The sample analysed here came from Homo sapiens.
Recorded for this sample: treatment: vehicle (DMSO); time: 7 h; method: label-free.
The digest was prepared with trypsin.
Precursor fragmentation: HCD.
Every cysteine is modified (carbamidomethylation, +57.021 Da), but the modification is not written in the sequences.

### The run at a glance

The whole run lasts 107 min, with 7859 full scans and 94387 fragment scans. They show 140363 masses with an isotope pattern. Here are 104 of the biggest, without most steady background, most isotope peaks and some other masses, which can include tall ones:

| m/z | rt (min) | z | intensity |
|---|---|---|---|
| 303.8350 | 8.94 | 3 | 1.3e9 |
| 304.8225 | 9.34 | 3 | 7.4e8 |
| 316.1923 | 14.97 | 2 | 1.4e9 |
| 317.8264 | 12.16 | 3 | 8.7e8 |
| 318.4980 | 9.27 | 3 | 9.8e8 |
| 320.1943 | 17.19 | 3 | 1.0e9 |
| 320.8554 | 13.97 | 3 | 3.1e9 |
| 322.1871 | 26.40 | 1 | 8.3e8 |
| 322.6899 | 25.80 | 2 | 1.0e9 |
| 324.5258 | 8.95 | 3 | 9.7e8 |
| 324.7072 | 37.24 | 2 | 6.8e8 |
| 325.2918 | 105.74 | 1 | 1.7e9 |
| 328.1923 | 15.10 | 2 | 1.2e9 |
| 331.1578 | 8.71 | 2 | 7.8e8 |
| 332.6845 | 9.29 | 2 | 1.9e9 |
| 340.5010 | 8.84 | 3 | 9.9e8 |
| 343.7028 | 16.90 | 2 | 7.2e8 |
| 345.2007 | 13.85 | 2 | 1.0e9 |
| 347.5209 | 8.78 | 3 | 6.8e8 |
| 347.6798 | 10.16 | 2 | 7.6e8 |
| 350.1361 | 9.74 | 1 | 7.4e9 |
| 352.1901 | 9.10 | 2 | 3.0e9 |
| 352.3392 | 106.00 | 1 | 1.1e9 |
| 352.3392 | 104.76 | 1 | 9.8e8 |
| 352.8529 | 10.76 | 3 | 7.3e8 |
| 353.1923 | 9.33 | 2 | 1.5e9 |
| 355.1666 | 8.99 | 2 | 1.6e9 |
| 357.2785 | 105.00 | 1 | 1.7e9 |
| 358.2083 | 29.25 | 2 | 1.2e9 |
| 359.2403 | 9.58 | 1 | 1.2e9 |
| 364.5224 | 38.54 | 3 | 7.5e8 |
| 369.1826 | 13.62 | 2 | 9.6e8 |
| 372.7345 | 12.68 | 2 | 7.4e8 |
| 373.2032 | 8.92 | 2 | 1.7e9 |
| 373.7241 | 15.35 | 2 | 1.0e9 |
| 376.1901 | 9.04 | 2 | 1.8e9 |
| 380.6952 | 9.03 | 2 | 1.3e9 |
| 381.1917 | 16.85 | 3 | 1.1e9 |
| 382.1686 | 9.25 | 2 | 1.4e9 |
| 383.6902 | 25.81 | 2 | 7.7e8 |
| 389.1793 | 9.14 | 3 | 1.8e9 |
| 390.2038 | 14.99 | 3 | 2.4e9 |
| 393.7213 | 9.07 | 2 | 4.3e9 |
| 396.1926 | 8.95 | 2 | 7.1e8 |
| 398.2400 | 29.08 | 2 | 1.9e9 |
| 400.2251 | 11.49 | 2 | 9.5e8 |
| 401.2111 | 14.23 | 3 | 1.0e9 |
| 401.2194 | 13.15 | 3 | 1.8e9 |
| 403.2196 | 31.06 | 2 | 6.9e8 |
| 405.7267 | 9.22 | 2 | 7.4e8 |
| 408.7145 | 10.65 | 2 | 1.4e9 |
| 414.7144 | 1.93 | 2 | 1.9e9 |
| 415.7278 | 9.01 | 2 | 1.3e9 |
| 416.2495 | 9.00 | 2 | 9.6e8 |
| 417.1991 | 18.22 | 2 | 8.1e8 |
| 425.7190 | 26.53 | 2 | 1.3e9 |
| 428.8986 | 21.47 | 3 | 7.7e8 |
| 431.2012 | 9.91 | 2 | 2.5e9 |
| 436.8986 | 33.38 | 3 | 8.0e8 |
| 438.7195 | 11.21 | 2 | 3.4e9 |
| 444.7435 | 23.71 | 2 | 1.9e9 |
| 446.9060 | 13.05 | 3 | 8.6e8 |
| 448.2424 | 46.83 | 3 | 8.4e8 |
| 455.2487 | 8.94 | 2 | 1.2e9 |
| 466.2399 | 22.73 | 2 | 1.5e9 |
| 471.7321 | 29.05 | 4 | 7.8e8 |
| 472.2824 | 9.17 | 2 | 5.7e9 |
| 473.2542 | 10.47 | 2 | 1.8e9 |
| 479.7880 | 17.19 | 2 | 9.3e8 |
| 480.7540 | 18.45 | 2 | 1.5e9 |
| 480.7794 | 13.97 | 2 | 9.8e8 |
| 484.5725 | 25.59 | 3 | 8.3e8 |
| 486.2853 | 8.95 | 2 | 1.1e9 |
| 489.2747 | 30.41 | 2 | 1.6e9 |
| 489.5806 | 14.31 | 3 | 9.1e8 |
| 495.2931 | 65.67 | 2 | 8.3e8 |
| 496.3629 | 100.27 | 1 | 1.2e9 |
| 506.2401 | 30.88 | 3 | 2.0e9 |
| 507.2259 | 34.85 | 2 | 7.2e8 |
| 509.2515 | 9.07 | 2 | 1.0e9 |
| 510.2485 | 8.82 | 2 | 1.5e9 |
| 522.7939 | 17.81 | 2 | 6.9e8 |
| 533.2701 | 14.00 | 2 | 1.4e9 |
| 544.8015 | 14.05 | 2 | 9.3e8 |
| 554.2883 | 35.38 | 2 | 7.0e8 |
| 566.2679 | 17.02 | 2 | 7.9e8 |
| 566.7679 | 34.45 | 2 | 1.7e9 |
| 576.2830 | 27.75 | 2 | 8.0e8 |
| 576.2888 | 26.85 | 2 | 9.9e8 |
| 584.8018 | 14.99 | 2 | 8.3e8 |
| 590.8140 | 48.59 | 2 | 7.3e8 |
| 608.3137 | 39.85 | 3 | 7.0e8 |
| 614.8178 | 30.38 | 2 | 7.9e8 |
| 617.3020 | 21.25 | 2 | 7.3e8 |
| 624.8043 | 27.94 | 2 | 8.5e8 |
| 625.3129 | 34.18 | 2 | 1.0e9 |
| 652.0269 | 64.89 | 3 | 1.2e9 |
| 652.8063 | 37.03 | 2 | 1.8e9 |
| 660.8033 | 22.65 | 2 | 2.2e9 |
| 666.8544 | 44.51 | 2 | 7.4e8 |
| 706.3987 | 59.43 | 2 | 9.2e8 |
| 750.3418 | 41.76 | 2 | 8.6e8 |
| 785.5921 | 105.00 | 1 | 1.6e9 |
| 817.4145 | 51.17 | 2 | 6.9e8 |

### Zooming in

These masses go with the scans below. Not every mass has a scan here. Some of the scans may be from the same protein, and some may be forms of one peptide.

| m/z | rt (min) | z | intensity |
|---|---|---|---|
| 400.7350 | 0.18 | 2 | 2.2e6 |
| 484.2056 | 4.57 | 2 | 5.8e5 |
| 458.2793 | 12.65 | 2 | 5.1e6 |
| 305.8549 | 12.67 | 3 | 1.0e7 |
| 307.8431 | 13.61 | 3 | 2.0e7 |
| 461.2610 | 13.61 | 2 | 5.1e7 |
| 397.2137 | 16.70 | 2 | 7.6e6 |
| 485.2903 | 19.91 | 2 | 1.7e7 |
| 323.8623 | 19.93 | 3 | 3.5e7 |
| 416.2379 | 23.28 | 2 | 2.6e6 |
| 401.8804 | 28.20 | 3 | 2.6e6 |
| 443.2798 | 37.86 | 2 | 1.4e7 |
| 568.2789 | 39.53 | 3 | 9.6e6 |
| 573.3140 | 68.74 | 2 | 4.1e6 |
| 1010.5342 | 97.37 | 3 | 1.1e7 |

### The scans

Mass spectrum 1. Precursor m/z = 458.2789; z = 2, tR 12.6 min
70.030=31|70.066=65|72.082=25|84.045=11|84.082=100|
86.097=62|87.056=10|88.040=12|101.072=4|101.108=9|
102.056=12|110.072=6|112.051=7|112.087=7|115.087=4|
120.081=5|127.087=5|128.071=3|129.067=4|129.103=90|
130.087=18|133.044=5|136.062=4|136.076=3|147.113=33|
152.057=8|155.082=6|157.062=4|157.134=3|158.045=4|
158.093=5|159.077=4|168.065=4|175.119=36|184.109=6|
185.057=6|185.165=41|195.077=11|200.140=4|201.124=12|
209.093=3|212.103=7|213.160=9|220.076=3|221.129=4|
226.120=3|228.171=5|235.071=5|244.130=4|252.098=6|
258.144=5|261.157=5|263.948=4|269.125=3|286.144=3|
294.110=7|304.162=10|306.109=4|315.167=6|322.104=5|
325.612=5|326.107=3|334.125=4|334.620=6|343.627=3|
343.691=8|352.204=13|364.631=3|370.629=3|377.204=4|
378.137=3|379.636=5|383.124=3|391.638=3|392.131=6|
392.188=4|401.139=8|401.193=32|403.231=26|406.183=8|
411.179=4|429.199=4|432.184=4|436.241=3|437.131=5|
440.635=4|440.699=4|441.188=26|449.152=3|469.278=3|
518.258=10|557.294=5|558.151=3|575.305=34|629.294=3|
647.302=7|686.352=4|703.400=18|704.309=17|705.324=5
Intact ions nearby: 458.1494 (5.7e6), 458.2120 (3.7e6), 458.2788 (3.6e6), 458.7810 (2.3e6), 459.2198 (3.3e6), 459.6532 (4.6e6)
Potential peptides:
  LVKPTTEK [good, 90%]
From: Ubiquitin-like modifier-activating enzyme 6 (UBA6, A0AVT1)
Explained peaks: 70.066 -> imm. P; 72.082 -> imm. V; 84.045 -> imm. E-H2O; 84.082 -> imm. K-NH3; 86.097 -> imm. L/I; 101.108 -> imm. K; 102.056 -> imm. E; 129.103 -> y1-H2O+; 130.087 -> y1-NH3+; 147.113 -> y1+; 185.165 -> a2+; 213.160 -> b2+; 258.144 -> y2-H2O+; 343.691 -> y6-NH3++; 352.204 -> y6++; 377.204 -> y3+; 429.199 -> int. PTTE; 557.294 -> y5-H2O+; 575.305 -> y5+; 703.400 -> y6+

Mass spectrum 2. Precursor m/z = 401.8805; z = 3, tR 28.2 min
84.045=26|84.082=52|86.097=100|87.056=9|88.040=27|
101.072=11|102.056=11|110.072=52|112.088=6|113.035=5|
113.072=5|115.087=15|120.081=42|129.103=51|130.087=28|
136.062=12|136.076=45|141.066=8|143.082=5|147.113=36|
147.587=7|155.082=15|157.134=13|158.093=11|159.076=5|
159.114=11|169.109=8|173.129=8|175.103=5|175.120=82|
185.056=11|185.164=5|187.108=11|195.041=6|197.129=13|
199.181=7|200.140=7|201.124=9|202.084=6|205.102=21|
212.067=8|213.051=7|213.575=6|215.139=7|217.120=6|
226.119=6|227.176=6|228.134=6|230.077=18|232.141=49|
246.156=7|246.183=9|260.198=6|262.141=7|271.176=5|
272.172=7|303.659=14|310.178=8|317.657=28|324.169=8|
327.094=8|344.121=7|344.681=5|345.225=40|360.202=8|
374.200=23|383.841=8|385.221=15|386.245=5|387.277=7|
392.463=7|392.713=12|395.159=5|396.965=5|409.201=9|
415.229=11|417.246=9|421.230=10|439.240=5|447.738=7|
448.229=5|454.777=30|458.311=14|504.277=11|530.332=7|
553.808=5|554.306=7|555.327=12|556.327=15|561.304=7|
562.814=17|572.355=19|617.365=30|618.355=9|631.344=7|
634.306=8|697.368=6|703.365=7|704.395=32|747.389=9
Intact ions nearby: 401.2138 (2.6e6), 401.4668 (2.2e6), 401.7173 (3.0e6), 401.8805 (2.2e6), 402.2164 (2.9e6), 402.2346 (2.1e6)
Potential peptides:
  HRDPQLFYK [firm, 99%]
From: Vacuolar protein sorting-associated protein 18 homolog (VPS18, Q9P253)
Explained peaks: 84.045 -> imm. Q-NH3; 84.082 -> imm. K-NH3; 86.097 -> imm. L/I; 88.040 -> imm. D; 101.072 -> imm. Q; 110.072 -> imm. H; 112.088 -> imm. R-NH3; 120.081 -> imm. F; 129.103 -> y1-H2O+; 130.087 -> y1-NH3+; 136.076 -> imm. Y; 147.113 -> y1+; 147.587 -> b2++; 205.102 -> b3++; 310.178 -> y2+; 317.657 -> b5++; 374.200 -> b6++; 409.201 -> b3+; 447.738 -> b7++; 634.306 -> b5+; 747.389 -> b6+
Probable co-eluting peptide: DNNLLGR (2+, m/z 401.21): 175.120 -> y1+; 230.077 -> b2+; 232.141 -> y2+; 344.121 -> b3+; 345.225 -> y3+; 458.311 -> y4+; 572.355 -> y5+

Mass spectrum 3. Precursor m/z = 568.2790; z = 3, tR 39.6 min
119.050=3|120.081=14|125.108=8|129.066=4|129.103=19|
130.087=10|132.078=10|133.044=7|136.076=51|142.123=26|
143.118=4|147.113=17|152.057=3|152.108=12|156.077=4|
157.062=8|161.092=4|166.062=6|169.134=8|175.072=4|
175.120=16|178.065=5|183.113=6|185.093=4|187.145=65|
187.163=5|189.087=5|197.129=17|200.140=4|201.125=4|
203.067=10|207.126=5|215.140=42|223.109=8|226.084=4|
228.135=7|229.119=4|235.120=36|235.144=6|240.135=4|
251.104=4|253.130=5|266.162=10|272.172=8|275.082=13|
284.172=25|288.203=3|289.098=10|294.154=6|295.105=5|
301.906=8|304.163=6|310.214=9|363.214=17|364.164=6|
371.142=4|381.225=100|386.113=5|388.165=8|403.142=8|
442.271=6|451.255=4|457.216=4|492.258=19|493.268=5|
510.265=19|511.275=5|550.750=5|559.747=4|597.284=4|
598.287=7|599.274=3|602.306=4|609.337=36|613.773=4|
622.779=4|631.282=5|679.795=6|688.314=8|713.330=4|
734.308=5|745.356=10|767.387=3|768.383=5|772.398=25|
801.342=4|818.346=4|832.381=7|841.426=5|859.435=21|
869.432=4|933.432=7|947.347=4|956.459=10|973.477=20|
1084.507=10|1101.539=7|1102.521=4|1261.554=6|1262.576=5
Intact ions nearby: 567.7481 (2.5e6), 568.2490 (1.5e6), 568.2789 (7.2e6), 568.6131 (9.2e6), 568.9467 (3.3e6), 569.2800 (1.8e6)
Potential peptides:
  LTLNCQNSYVEPHK [firm, 99%]
From: Maspardin (SPG21, Q9NZD8)
Explained peaks: 129.103 -> y1-H2O+; 130.087 -> y1-NH3+; 133.044 -> imm. C(cam); 136.076 -> imm. Y; 147.113 -> y1+; 187.145 -> a2+; 197.129 -> b2-H2O+; 200.140 -> int. LN-CO; 201.125 -> int. VE-CO; 207.126 -> int. PH-CO; 215.140 -> b2+; 223.109 -> int. SY-CO; 228.135 -> int. LN; 229.119 -> int. VE; 235.120 -> int. PH; 251.104 -> int. SY; 266.162 -> y2-H2O+; 275.082 -> int. NC; 284.172 -> y2+; 289.098 -> int. CQ; 310.214 -> b3-H2O+; 363.214 -> y3-H2O+; 364.164 -> int. EPH; 381.225 -> y3+; 388.165 -> int. LNC; 403.142 -> int. NCQ; 442.271 -> b4+; 492.258 -> y4-H2O+; 510.265 -> y4+; 602.306 -> b5+; 609.337 -> y5+; 622.779 -> y10-NH3++; 631.282 -> y10++; 679.795 -> y11-NH3++; 688.314 -> y11++; 713.330 -> b6-NH3+; 772.398 -> y6+; 841.426 -> y7-H2O+; 859.435 -> y7+; 956.459 -> y8-NH3+; 973.477 -> y8+; 1084.507 -> y9-NH3+; 1101.539 -> y9+; 1261.554 -> y10+

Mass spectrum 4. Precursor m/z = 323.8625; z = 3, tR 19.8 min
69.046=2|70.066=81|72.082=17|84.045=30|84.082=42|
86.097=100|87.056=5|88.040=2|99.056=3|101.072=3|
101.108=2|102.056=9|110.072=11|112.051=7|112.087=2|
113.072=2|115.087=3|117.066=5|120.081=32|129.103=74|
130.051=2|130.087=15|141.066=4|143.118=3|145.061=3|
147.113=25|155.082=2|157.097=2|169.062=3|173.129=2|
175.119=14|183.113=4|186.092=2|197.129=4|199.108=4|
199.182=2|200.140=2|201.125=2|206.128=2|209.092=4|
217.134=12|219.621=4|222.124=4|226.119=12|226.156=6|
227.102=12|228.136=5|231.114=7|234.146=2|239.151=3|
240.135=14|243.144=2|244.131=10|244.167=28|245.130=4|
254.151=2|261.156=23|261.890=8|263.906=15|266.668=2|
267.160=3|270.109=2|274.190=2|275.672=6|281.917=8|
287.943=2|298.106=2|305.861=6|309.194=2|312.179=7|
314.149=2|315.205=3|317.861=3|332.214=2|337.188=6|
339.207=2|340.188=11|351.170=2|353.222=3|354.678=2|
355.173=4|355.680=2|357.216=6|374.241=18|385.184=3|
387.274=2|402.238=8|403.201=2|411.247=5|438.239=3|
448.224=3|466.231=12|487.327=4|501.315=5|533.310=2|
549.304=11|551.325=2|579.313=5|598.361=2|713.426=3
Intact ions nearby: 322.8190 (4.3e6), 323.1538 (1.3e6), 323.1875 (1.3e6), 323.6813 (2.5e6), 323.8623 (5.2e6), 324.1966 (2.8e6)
Potential peptides:
  QKPELLNK [firm, 99%]
From: FACT complex subunit SPT16 (SUPT16H, Q9Y5B9)
Explained peaks: 70.066 -> imm. P; 84.045 -> imm. E-H2O; 84.082 -> imm. K-NH3; 86.097 -> imm. L/I; 87.056 -> imm. N; 101.072 -> a1+; 101.108 -> imm. K; 102.056 -> imm. E; 120.081 -> b2-H2O++; 129.103 -> y1-H2O+; 130.087 -> y1-NH3+; 147.113 -> y1+; 199.108 -> int. PE-CO; 200.140 -> int. LN-CO; 206.128 -> y5+++; 209.092 -> int. PE-H2O; 226.156 -> int. KP; 227.102 -> int. PE; 228.136 -> int. LN; 239.151 -> b2-H2O+; 240.135 -> b2-NH3+; 243.144 -> y2-H2O+; 244.131 -> y2-NH3+; 244.167 -> y4++; 261.156 -> y2+; 317.861 -> parent-H2O+++; 337.188 -> b3-NH3+; 340.188 -> int. PEL; 357.216 -> y6++; 374.241 -> y3+; 466.231 -> b4-NH3+; 487.327 -> y4+; 579.313 -> b5-NH3+; 598.361 -> y5-H2O+; 713.426 -> y6+

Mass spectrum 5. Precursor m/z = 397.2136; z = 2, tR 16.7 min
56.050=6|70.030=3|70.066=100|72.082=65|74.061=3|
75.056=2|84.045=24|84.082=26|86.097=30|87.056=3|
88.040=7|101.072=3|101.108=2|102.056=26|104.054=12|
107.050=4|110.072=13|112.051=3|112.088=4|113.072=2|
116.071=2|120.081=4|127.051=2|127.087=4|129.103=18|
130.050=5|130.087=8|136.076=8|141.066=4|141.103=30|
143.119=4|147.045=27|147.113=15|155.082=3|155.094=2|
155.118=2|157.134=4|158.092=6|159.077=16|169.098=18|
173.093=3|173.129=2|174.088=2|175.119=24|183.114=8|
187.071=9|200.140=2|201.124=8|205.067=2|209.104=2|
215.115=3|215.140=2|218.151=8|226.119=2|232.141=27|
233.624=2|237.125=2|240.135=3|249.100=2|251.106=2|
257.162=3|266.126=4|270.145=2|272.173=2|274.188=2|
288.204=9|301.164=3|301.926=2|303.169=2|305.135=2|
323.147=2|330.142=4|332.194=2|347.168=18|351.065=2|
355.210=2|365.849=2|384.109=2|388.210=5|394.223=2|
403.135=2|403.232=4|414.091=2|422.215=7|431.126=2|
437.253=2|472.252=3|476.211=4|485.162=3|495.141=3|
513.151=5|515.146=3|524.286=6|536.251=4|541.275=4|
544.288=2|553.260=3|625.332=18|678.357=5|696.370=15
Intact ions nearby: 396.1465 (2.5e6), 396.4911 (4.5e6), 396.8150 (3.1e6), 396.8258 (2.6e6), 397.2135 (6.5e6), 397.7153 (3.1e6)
Potential peptides:
  PATSYVR [firm, 99%]
From: Large ribosomal subunit protein eL28 (RPL28, P46779)
Explained peaks: 70.066 -> imm. P; 72.082 -> imm. V; 74.061 -> imm. T; 112.088 -> imm. R-NH3; 136.076 -> imm. Y; 141.103 -> a2+; 158.092 -> y1-NH3+; 169.098 -> b2+; 175.119 -> y1+; 257.162 -> y2-NH3+; 270.145 -> b3+; 274.188 -> y2+; 388.210 -> parent-H2O++; 437.253 -> y3+; 524.286 -> y4+; 625.332 -> y5+; 678.357 -> y6-H2O+; 696.370 -> y6+

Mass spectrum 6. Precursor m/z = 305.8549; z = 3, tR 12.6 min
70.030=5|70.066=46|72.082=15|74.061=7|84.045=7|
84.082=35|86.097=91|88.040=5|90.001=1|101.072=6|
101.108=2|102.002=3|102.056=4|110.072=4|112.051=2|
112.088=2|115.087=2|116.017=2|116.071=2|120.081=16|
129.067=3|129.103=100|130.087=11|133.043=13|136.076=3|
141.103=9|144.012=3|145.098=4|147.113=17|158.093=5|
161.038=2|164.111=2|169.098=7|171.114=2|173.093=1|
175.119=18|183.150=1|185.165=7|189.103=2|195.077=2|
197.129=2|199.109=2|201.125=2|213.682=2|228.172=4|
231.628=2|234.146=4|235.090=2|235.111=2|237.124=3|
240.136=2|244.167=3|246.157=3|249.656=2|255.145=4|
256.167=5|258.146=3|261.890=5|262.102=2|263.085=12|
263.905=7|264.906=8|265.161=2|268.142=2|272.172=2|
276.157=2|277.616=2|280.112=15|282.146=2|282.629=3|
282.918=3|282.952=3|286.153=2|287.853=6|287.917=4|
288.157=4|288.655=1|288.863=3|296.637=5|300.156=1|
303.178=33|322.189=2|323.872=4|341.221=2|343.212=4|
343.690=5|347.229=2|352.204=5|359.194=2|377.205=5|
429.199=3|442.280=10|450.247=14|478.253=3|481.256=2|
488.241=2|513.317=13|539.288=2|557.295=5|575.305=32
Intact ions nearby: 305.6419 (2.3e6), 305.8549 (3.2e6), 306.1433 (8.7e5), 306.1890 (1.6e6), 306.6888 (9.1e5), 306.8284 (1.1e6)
Same neutral mass as scan 1, at another charge and at about the same time. Shared peaks include scan 1's y1+, y3+, y5+ and y6++.
Potential peptides:
  LVKPTTEK [firm, 99%]
From: Ubiquitin-like modifier-activating enzyme 6 (UBA6, A0AVT1)
Explained peaks: 70.066 -> imm. P; 72.082 -> imm. V; 74.061 -> y1++; 84.045 -> imm. E-H2O; 84.082 -> imm. K-NH3; 86.097 -> imm. L/I; 101.108 -> imm. K; 102.056 -> imm. E; 129.103 -> y1-H2O+; 130.087 -> y1-NH3+; 147.113 -> y1+; 185.165 -> a2+; 189.103 -> y3++; 258.146 -> y2-H2O+; 276.157 -> y2+; 282.146 -> int. PTT-H2O; 288.157 -> y5++; 300.156 -> int. PTT; 343.690 -> y6-NH3++; 352.204 -> y6++; 359.194 -> y3-H2O+; 377.205 -> y3+; 429.199 -> int. PTTE; 478.253 -> y4+; 557.295 -> y5-H2O+; 575.305 -> y5+

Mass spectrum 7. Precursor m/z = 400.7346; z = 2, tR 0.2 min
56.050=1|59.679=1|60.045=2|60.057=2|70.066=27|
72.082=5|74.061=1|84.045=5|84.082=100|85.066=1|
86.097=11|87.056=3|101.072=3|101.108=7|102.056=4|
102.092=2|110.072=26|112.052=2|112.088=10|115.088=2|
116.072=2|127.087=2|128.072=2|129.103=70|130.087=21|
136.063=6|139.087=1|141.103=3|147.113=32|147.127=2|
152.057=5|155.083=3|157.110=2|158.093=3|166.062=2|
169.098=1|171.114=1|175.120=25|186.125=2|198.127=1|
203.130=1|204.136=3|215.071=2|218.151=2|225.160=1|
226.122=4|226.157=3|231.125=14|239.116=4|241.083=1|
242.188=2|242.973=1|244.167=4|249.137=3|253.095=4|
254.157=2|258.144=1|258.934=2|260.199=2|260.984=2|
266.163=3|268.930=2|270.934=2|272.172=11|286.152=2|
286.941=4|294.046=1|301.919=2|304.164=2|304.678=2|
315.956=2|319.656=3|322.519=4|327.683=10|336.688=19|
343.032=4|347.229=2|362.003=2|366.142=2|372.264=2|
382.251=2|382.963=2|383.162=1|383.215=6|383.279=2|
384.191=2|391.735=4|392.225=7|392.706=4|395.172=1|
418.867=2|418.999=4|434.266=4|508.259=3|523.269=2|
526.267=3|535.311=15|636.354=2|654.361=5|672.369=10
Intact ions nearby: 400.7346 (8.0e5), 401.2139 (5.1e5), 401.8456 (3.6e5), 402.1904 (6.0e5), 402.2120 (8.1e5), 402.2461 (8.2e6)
Potential peptides:
  KHTSSLK [firm, 99%]
From: Delta-1-pyrroline-5-carboxylate dehydrogenase, mitochondrial (ALDH4A1, P30038)
Explained peaks: 60.045 -> imm. S; 74.061 -> imm. T; 84.082 -> imm. K-NH3; 86.097 -> imm. L/I; 101.108 -> a1+; 110.072 -> imm. H; 129.103 -> y1-H2O+; 130.087 -> y1-NH3+; 147.113 -> y1+; 242.188 -> y2-H2O+; 249.137 -> b2-NH3+; 260.199 -> y2+; 266.163 -> b2+; 327.683 -> b6++; 336.688 -> y6++; 347.229 -> y3+; 391.735 -> parent-H2O++; 392.225 -> parent-NH3++; 434.266 -> y4+; 523.269 -> b5-H2O+; 535.311 -> y5+; 636.354 -> b6-H2O+; 654.361 -> b6+; 672.369 -> y6+

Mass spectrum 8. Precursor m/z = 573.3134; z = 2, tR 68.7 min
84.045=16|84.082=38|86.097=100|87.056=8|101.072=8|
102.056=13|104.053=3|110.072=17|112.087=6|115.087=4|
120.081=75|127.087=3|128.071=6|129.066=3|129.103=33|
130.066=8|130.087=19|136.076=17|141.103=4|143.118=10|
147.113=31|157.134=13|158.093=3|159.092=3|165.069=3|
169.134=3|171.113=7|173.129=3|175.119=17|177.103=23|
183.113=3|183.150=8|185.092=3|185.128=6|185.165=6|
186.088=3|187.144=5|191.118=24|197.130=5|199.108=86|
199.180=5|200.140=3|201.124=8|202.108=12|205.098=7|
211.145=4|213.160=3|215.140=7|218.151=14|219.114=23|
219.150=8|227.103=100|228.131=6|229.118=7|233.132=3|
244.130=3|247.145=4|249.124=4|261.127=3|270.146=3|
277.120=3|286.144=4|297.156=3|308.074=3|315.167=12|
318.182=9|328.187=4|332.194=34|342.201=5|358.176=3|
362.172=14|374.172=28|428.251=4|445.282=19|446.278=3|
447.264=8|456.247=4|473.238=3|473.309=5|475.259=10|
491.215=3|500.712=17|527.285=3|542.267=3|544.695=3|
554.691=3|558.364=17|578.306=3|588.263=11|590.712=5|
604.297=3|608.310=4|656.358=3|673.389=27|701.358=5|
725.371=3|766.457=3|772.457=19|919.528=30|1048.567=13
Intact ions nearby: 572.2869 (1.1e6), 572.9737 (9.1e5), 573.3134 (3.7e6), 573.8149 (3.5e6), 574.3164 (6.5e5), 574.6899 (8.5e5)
Potential peptides:
  PEFVDIINAK [firm, 99%]
From: Triosephosphate isomerase (TPI1, P60174)
Explained peaks: 84.045 -> imm. E-H2O; 84.082 -> imm. K-NH3; 86.097 -> imm. L/I; 87.056 -> imm. N; 102.056 -> imm. E; 120.081 -> imm. F; 129.103 -> y1-H2O+; 130.087 -> y1-NH3+; 147.113 -> y1+; 158.093 -> int. NA-CO; 186.088 -> int. NA; 199.108 -> a2+; 200.140 -> y2-H2O+; 201.124 -> y2-NH3+; 218.151 -> y2+; 219.150 -> int. FV-CO; 227.103 -> b2+; 229.118 -> int. DI; 247.145 -> int. FV; 249.124 -> int. EF-CO; 277.120 -> int. EF; 315.167 -> y3-NH3+; 328.187 -> int. VDI; 332.194 -> y3+; 342.201 -> int. DII; 362.172 -> int. FVD; 374.172 -> b3+; 428.251 -> y4-NH3+; 445.282 -> y4+; 456.247 -> int. DIIN; 473.238 -> b4+; 475.259 -> int. FVDI; 491.215 -> int. EFVD; 558.364 -> y5+; 588.263 -> b5+; 656.358 -> y6-NH3+; 673.389 -> y6+; 701.358 -> b6+; 772.457 -> y7+; 919.528 -> y8+; 1048.567 -> y9+

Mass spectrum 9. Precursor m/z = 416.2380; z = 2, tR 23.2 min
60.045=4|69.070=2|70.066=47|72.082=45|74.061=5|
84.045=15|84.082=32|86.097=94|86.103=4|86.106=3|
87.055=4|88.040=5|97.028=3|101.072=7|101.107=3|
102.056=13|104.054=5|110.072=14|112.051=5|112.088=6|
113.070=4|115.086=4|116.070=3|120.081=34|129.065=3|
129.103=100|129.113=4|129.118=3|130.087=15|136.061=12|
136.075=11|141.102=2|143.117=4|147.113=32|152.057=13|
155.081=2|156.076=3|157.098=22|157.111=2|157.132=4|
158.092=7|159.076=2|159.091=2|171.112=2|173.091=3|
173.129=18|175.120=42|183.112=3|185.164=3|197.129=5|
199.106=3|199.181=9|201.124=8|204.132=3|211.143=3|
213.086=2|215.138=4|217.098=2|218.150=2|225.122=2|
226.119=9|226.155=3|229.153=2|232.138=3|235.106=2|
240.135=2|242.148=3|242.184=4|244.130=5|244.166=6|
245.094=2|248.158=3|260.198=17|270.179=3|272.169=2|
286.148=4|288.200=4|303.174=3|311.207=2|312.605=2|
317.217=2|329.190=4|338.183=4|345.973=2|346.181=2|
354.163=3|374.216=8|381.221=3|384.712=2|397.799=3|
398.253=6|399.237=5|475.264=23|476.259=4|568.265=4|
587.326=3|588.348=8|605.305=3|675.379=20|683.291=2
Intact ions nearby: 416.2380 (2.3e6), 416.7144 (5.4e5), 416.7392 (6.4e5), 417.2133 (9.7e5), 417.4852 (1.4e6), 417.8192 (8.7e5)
Potential peptides:
  GVSLTAQR [firm, 99%]
From: Kidney mitochondrial carrier protein 1 (SLC25A30, Q5SVS4)
Explained peaks: 60.045 -> imm. S; 72.082 -> imm. V; 74.061 -> imm. T; 84.045 -> imm. Q-NH3; 86.097 -> imm. L/I; 101.072 -> imm. Q; 112.088 -> imm. R-NH3; 129.103 -> a2+; 129.113 -> imm. R; 155.081 -> int. TA-H2O; 157.098 -> b2+; 158.092 -> y1-NH3+; 173.091 -> int. TA; 173.129 -> int. SL-CO; 175.120 -> y1+; 183.112 -> int. SL-H2O; 197.129 -> int. LT-H2O; 201.124 -> int. SL; 215.138 -> int. LT; 226.119 -> b3-H2O+; 244.130 -> b3+; 286.148 -> y2-NH3+; 329.190 -> y6-H2O++; 374.216 -> y3+; 475.264 -> y4+; 588.348 -> y5+; 675.379 -> y6+

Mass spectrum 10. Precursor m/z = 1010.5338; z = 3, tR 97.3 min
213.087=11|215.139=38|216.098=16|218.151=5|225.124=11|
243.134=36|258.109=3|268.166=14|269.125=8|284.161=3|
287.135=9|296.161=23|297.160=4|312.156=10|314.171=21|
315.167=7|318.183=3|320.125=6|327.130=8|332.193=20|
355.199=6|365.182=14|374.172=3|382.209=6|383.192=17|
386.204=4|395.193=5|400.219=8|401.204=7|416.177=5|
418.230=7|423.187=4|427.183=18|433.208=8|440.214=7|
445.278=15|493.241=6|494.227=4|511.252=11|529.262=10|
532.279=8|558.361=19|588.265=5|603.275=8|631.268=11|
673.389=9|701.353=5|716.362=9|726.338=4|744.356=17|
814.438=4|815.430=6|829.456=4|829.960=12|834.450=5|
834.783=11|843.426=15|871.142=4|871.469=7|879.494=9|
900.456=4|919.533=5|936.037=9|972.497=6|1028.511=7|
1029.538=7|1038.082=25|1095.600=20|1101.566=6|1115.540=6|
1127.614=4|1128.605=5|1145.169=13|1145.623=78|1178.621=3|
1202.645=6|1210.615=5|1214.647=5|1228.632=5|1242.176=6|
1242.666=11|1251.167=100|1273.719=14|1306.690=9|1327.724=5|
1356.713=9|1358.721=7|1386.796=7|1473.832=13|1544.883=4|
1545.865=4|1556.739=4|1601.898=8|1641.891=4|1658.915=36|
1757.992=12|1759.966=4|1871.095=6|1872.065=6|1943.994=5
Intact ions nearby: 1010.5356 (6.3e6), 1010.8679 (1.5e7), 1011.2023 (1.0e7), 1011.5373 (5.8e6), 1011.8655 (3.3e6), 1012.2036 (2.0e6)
Compared with scan 8, the neutral mass is about 1883.97 Da heavier. Shared peaks include scan 8's y2+, y3+, y4+, y5+, y6+ and y8+.
Potential peptides:
  ELASQPDVDGFLVGGASLKPEFVDIINAK [firm, 99%]
From: Triosephosphate isomerase (TPI1, P60174)
Explained peaks: 213.087 -> int. PD; 215.139 -> a2+; 216.098 -> int. SQ; 218.151 -> y2+; 225.124 -> b2-H2O+; 243.134 -> b2+; 269.125 -> int. ASQ-H2O; 287.135 -> int. ASQ; 296.161 -> b3-H2O+; 312.156 -> int. PDV; 314.171 -> b3+; 315.167 -> y3-NH3+; 318.183 -> int. GFL; 320.125 -> int. DGF; 332.193 -> y3+; 355.199 -> int. KPE; 374.172 -> int. PEF; 383.192 -> b4-H2O+; 400.219 -> int. LASQ; 401.204 -> b4+; 427.183 -> int. PDVD; 433.208 -> int. DGFL; 440.214 -> int. QPDV; 445.278 -> y4+; 511.252 -> b5-H2O+; 529.262 -> b5+; 558.361 -> y5+; 588.265 -> int. PEFVD; 673.389 -> y6+; 701.353 -> int. PEFVDI; 829.960 -> y16++; 879.494 -> y17++; 919.533 -> y8+; 936.037 -> y18++; 1038.082 -> y20++; 1095.600 -> y21++; 1127.614 -> y10-H2O+; 1128.605 -> y10-NH3+; 1145.623 -> y10+; 1202.645 -> y23++; 1242.176 -> y24-H2O++; 1242.666 -> y24-NH3++; 1251.167 -> y24++; 1273.719 -> y11+; 1306.690 -> y25-NH3++; 1358.721 -> y26++; 1386.796 -> y12+; 1473.832 -> y13+; 1544.883 -> y14+; 1601.898 -> y15+; 1641.891 -> y16-NH3+; 1658.915 -> y16+; 1757.992 -> y17+

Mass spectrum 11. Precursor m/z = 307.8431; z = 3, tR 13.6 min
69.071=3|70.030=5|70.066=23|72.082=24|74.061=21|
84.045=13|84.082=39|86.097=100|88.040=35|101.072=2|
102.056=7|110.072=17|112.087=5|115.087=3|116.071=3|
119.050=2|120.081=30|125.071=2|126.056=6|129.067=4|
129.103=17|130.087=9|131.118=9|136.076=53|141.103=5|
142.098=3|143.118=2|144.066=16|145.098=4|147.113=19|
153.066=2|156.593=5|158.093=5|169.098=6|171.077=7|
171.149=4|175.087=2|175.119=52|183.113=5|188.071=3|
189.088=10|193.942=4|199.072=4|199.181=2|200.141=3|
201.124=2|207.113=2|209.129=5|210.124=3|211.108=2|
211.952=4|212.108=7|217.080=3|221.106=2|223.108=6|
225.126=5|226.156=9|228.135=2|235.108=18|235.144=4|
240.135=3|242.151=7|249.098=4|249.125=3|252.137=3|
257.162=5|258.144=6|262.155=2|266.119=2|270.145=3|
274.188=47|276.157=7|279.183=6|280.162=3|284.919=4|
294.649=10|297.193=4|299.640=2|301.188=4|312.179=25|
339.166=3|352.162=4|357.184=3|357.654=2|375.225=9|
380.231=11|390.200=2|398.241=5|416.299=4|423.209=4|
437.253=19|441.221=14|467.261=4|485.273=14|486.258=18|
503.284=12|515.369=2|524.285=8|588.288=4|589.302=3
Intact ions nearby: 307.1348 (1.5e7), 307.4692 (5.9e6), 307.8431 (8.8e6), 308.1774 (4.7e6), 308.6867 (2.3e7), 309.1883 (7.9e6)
Against scan 5, the neutral mass is about 128.09 Da heavier. Shared peaks include that scan's y1+, y2+, y3+ and y4+. Moved by the same mass: scan 5's b2+ to 297.193 (b3+ here), b3+ to 398.241 (b4+ here).
Potential peptides:
  KPATSYVR [firm, 99%]
From: Large ribosomal subunit protein eL28 (RPL28, P46779)
Explained peaks: 70.066 -> imm. P; 72.082 -> imm. V; 74.061 -> imm. T; 84.082 -> imm. K-NH3; 112.087 -> imm. R-NH3; 136.076 -> imm. Y; 158.093 -> y1-NH3+; 175.119 -> y1+; 209.129 -> b2-NH3+; 226.156 -> b2+; 252.137 -> int. PAT-H2O; 257.162 -> y2-NH3+; 270.145 -> int. PAT; 274.188 -> y2+; 279.183 -> b3-H2O+; 297.193 -> b3+; 380.231 -> b4-H2O+; 398.241 -> b4+; 437.253 -> y3+; 467.261 -> b5-H2O+; 485.273 -> b5+; 524.285 -> y4+

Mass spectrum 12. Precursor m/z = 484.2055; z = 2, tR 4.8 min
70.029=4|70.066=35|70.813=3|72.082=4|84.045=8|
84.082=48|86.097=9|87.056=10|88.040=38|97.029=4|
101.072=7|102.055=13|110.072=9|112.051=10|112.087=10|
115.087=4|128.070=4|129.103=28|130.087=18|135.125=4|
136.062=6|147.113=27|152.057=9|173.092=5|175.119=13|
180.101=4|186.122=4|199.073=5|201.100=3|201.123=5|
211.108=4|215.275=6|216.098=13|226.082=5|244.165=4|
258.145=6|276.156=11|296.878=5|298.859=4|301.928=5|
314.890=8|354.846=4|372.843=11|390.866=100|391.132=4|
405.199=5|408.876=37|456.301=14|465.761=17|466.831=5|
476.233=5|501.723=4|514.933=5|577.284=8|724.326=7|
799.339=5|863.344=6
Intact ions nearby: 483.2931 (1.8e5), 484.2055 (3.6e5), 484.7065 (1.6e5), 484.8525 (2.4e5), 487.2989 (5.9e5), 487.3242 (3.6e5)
Potential peptides:
  NEM[+15.9949]TAEEK [firm, 99%]
From: FACT complex subunit SPT16 (SUPT16H, Q9Y5B9)
Explained peaks: 84.045 -> imm. E-H2O; 84.082 -> imm. K-NH3; 87.056 -> a1+; 102.055 -> imm. E; 129.103 -> y1-H2O+; 130.087 -> y1-NH3+; 147.113 -> y1+; 216.098 -> a2+; 226.082 -> b2-H2O+; 258.145 -> y2-H2O+; 276.156 -> y2+; 391.132 -> b3+; 405.199 -> y3+; 476.233 -> y4+; 577.284 -> y5+; 724.326 -> y6+

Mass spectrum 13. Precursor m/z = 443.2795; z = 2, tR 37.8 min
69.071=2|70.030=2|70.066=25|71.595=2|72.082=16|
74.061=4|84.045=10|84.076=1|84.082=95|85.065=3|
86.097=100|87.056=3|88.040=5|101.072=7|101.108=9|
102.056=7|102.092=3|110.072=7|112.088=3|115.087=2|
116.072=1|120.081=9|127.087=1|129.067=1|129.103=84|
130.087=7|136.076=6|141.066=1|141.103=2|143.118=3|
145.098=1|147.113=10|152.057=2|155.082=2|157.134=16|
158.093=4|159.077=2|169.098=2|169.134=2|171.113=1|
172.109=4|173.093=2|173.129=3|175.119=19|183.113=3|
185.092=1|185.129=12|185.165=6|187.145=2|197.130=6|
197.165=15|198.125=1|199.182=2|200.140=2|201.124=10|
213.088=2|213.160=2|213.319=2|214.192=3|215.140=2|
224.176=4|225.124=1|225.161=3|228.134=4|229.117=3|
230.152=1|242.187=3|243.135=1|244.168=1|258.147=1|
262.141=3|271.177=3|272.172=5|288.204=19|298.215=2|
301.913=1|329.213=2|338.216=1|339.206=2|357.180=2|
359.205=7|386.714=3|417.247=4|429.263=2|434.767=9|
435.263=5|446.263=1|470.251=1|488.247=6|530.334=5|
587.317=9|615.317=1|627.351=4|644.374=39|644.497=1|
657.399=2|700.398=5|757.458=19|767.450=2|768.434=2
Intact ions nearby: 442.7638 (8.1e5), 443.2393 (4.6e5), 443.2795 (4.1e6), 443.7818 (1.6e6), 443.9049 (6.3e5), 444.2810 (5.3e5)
Potential peptides:
  KINLELR [firm, 99%]
From: Acidic leucine-rich nuclear phosphoprotein 32 family member E (ANP32E, Q9BTT0)
Explained peaks: 84.045 -> imm. E-H2O; 84.082 -> imm. K-NH3; 86.097 -> imm. L/I; 87.056 -> imm. N; 101.108 -> a1+; 102.056 -> imm. E; 112.088 -> imm. R-NH3; 158.093 -> y1-NH3+; 175.119 -> y1+; 214.192 -> a2+; 224.176 -> b2-H2O+; 225.161 -> b2-NH3+; 242.187 -> b2+; 271.177 -> y2-NH3+; 288.204 -> y2+; 338.216 -> b3-H2O+; 339.206 -> b3-NH3+; 357.180 -> int. NLE; 417.247 -> y3+; 434.767 -> parent-NH3++; 530.334 -> y4+; 627.351 -> y5-NH3+; 644.374 -> y5+; 757.458 -> y6+

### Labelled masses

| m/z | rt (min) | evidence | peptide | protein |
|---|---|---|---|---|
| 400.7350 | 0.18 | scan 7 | KHTSSLK | ALDH4A1 |
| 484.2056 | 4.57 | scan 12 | NEM[+15.9949]TAEEK | SUPT16H |
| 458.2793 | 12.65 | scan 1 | LVKPTTEK | UBA6 |
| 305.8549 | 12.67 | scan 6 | LVKPTTEK | UBA6 |
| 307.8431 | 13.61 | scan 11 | KPATSYVR | RPL28 |
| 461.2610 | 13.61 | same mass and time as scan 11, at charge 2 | KPATSYVR | RPL28 |
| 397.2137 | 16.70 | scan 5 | PATSYVR | RPL28 |
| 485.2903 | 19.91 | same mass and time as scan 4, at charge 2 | QKPELLNK | SUPT16H |
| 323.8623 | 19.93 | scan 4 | QKPELLNK | SUPT16H |
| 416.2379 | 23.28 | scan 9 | GVSLTAQR | SLC25A30 |
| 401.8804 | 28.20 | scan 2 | HRDPQLFYK | VPS18 |
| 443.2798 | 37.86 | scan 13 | KINLELR | ANP32E |
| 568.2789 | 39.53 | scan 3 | LTLNCQNSYVEPHK | SPG21 |
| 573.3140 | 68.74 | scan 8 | PEFVDIINAK | TPI1 |
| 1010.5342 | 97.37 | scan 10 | ELASQPDVDGFLVGGASLKPEFVDIINAK | TPI1 |

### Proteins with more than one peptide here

- Scans 4 and 12: 2 peptides of FACT complex subunit SPT16 (SUPT16H, Q9Y5B9). These scans cover residues 336-343 and 466-473 of its 1047 residues.
- Scans 5 and 11: 2 peptides of Large ribosomal subunit protein eL28 (RPL28, P46779). These scans cover residues 72-79 of its 137 residues.
- Scans 8 and 10: 2 peptides of Triosephosphate isomerase (TPI1, P60174). These scans cover residues 220-248 of its 249 residues.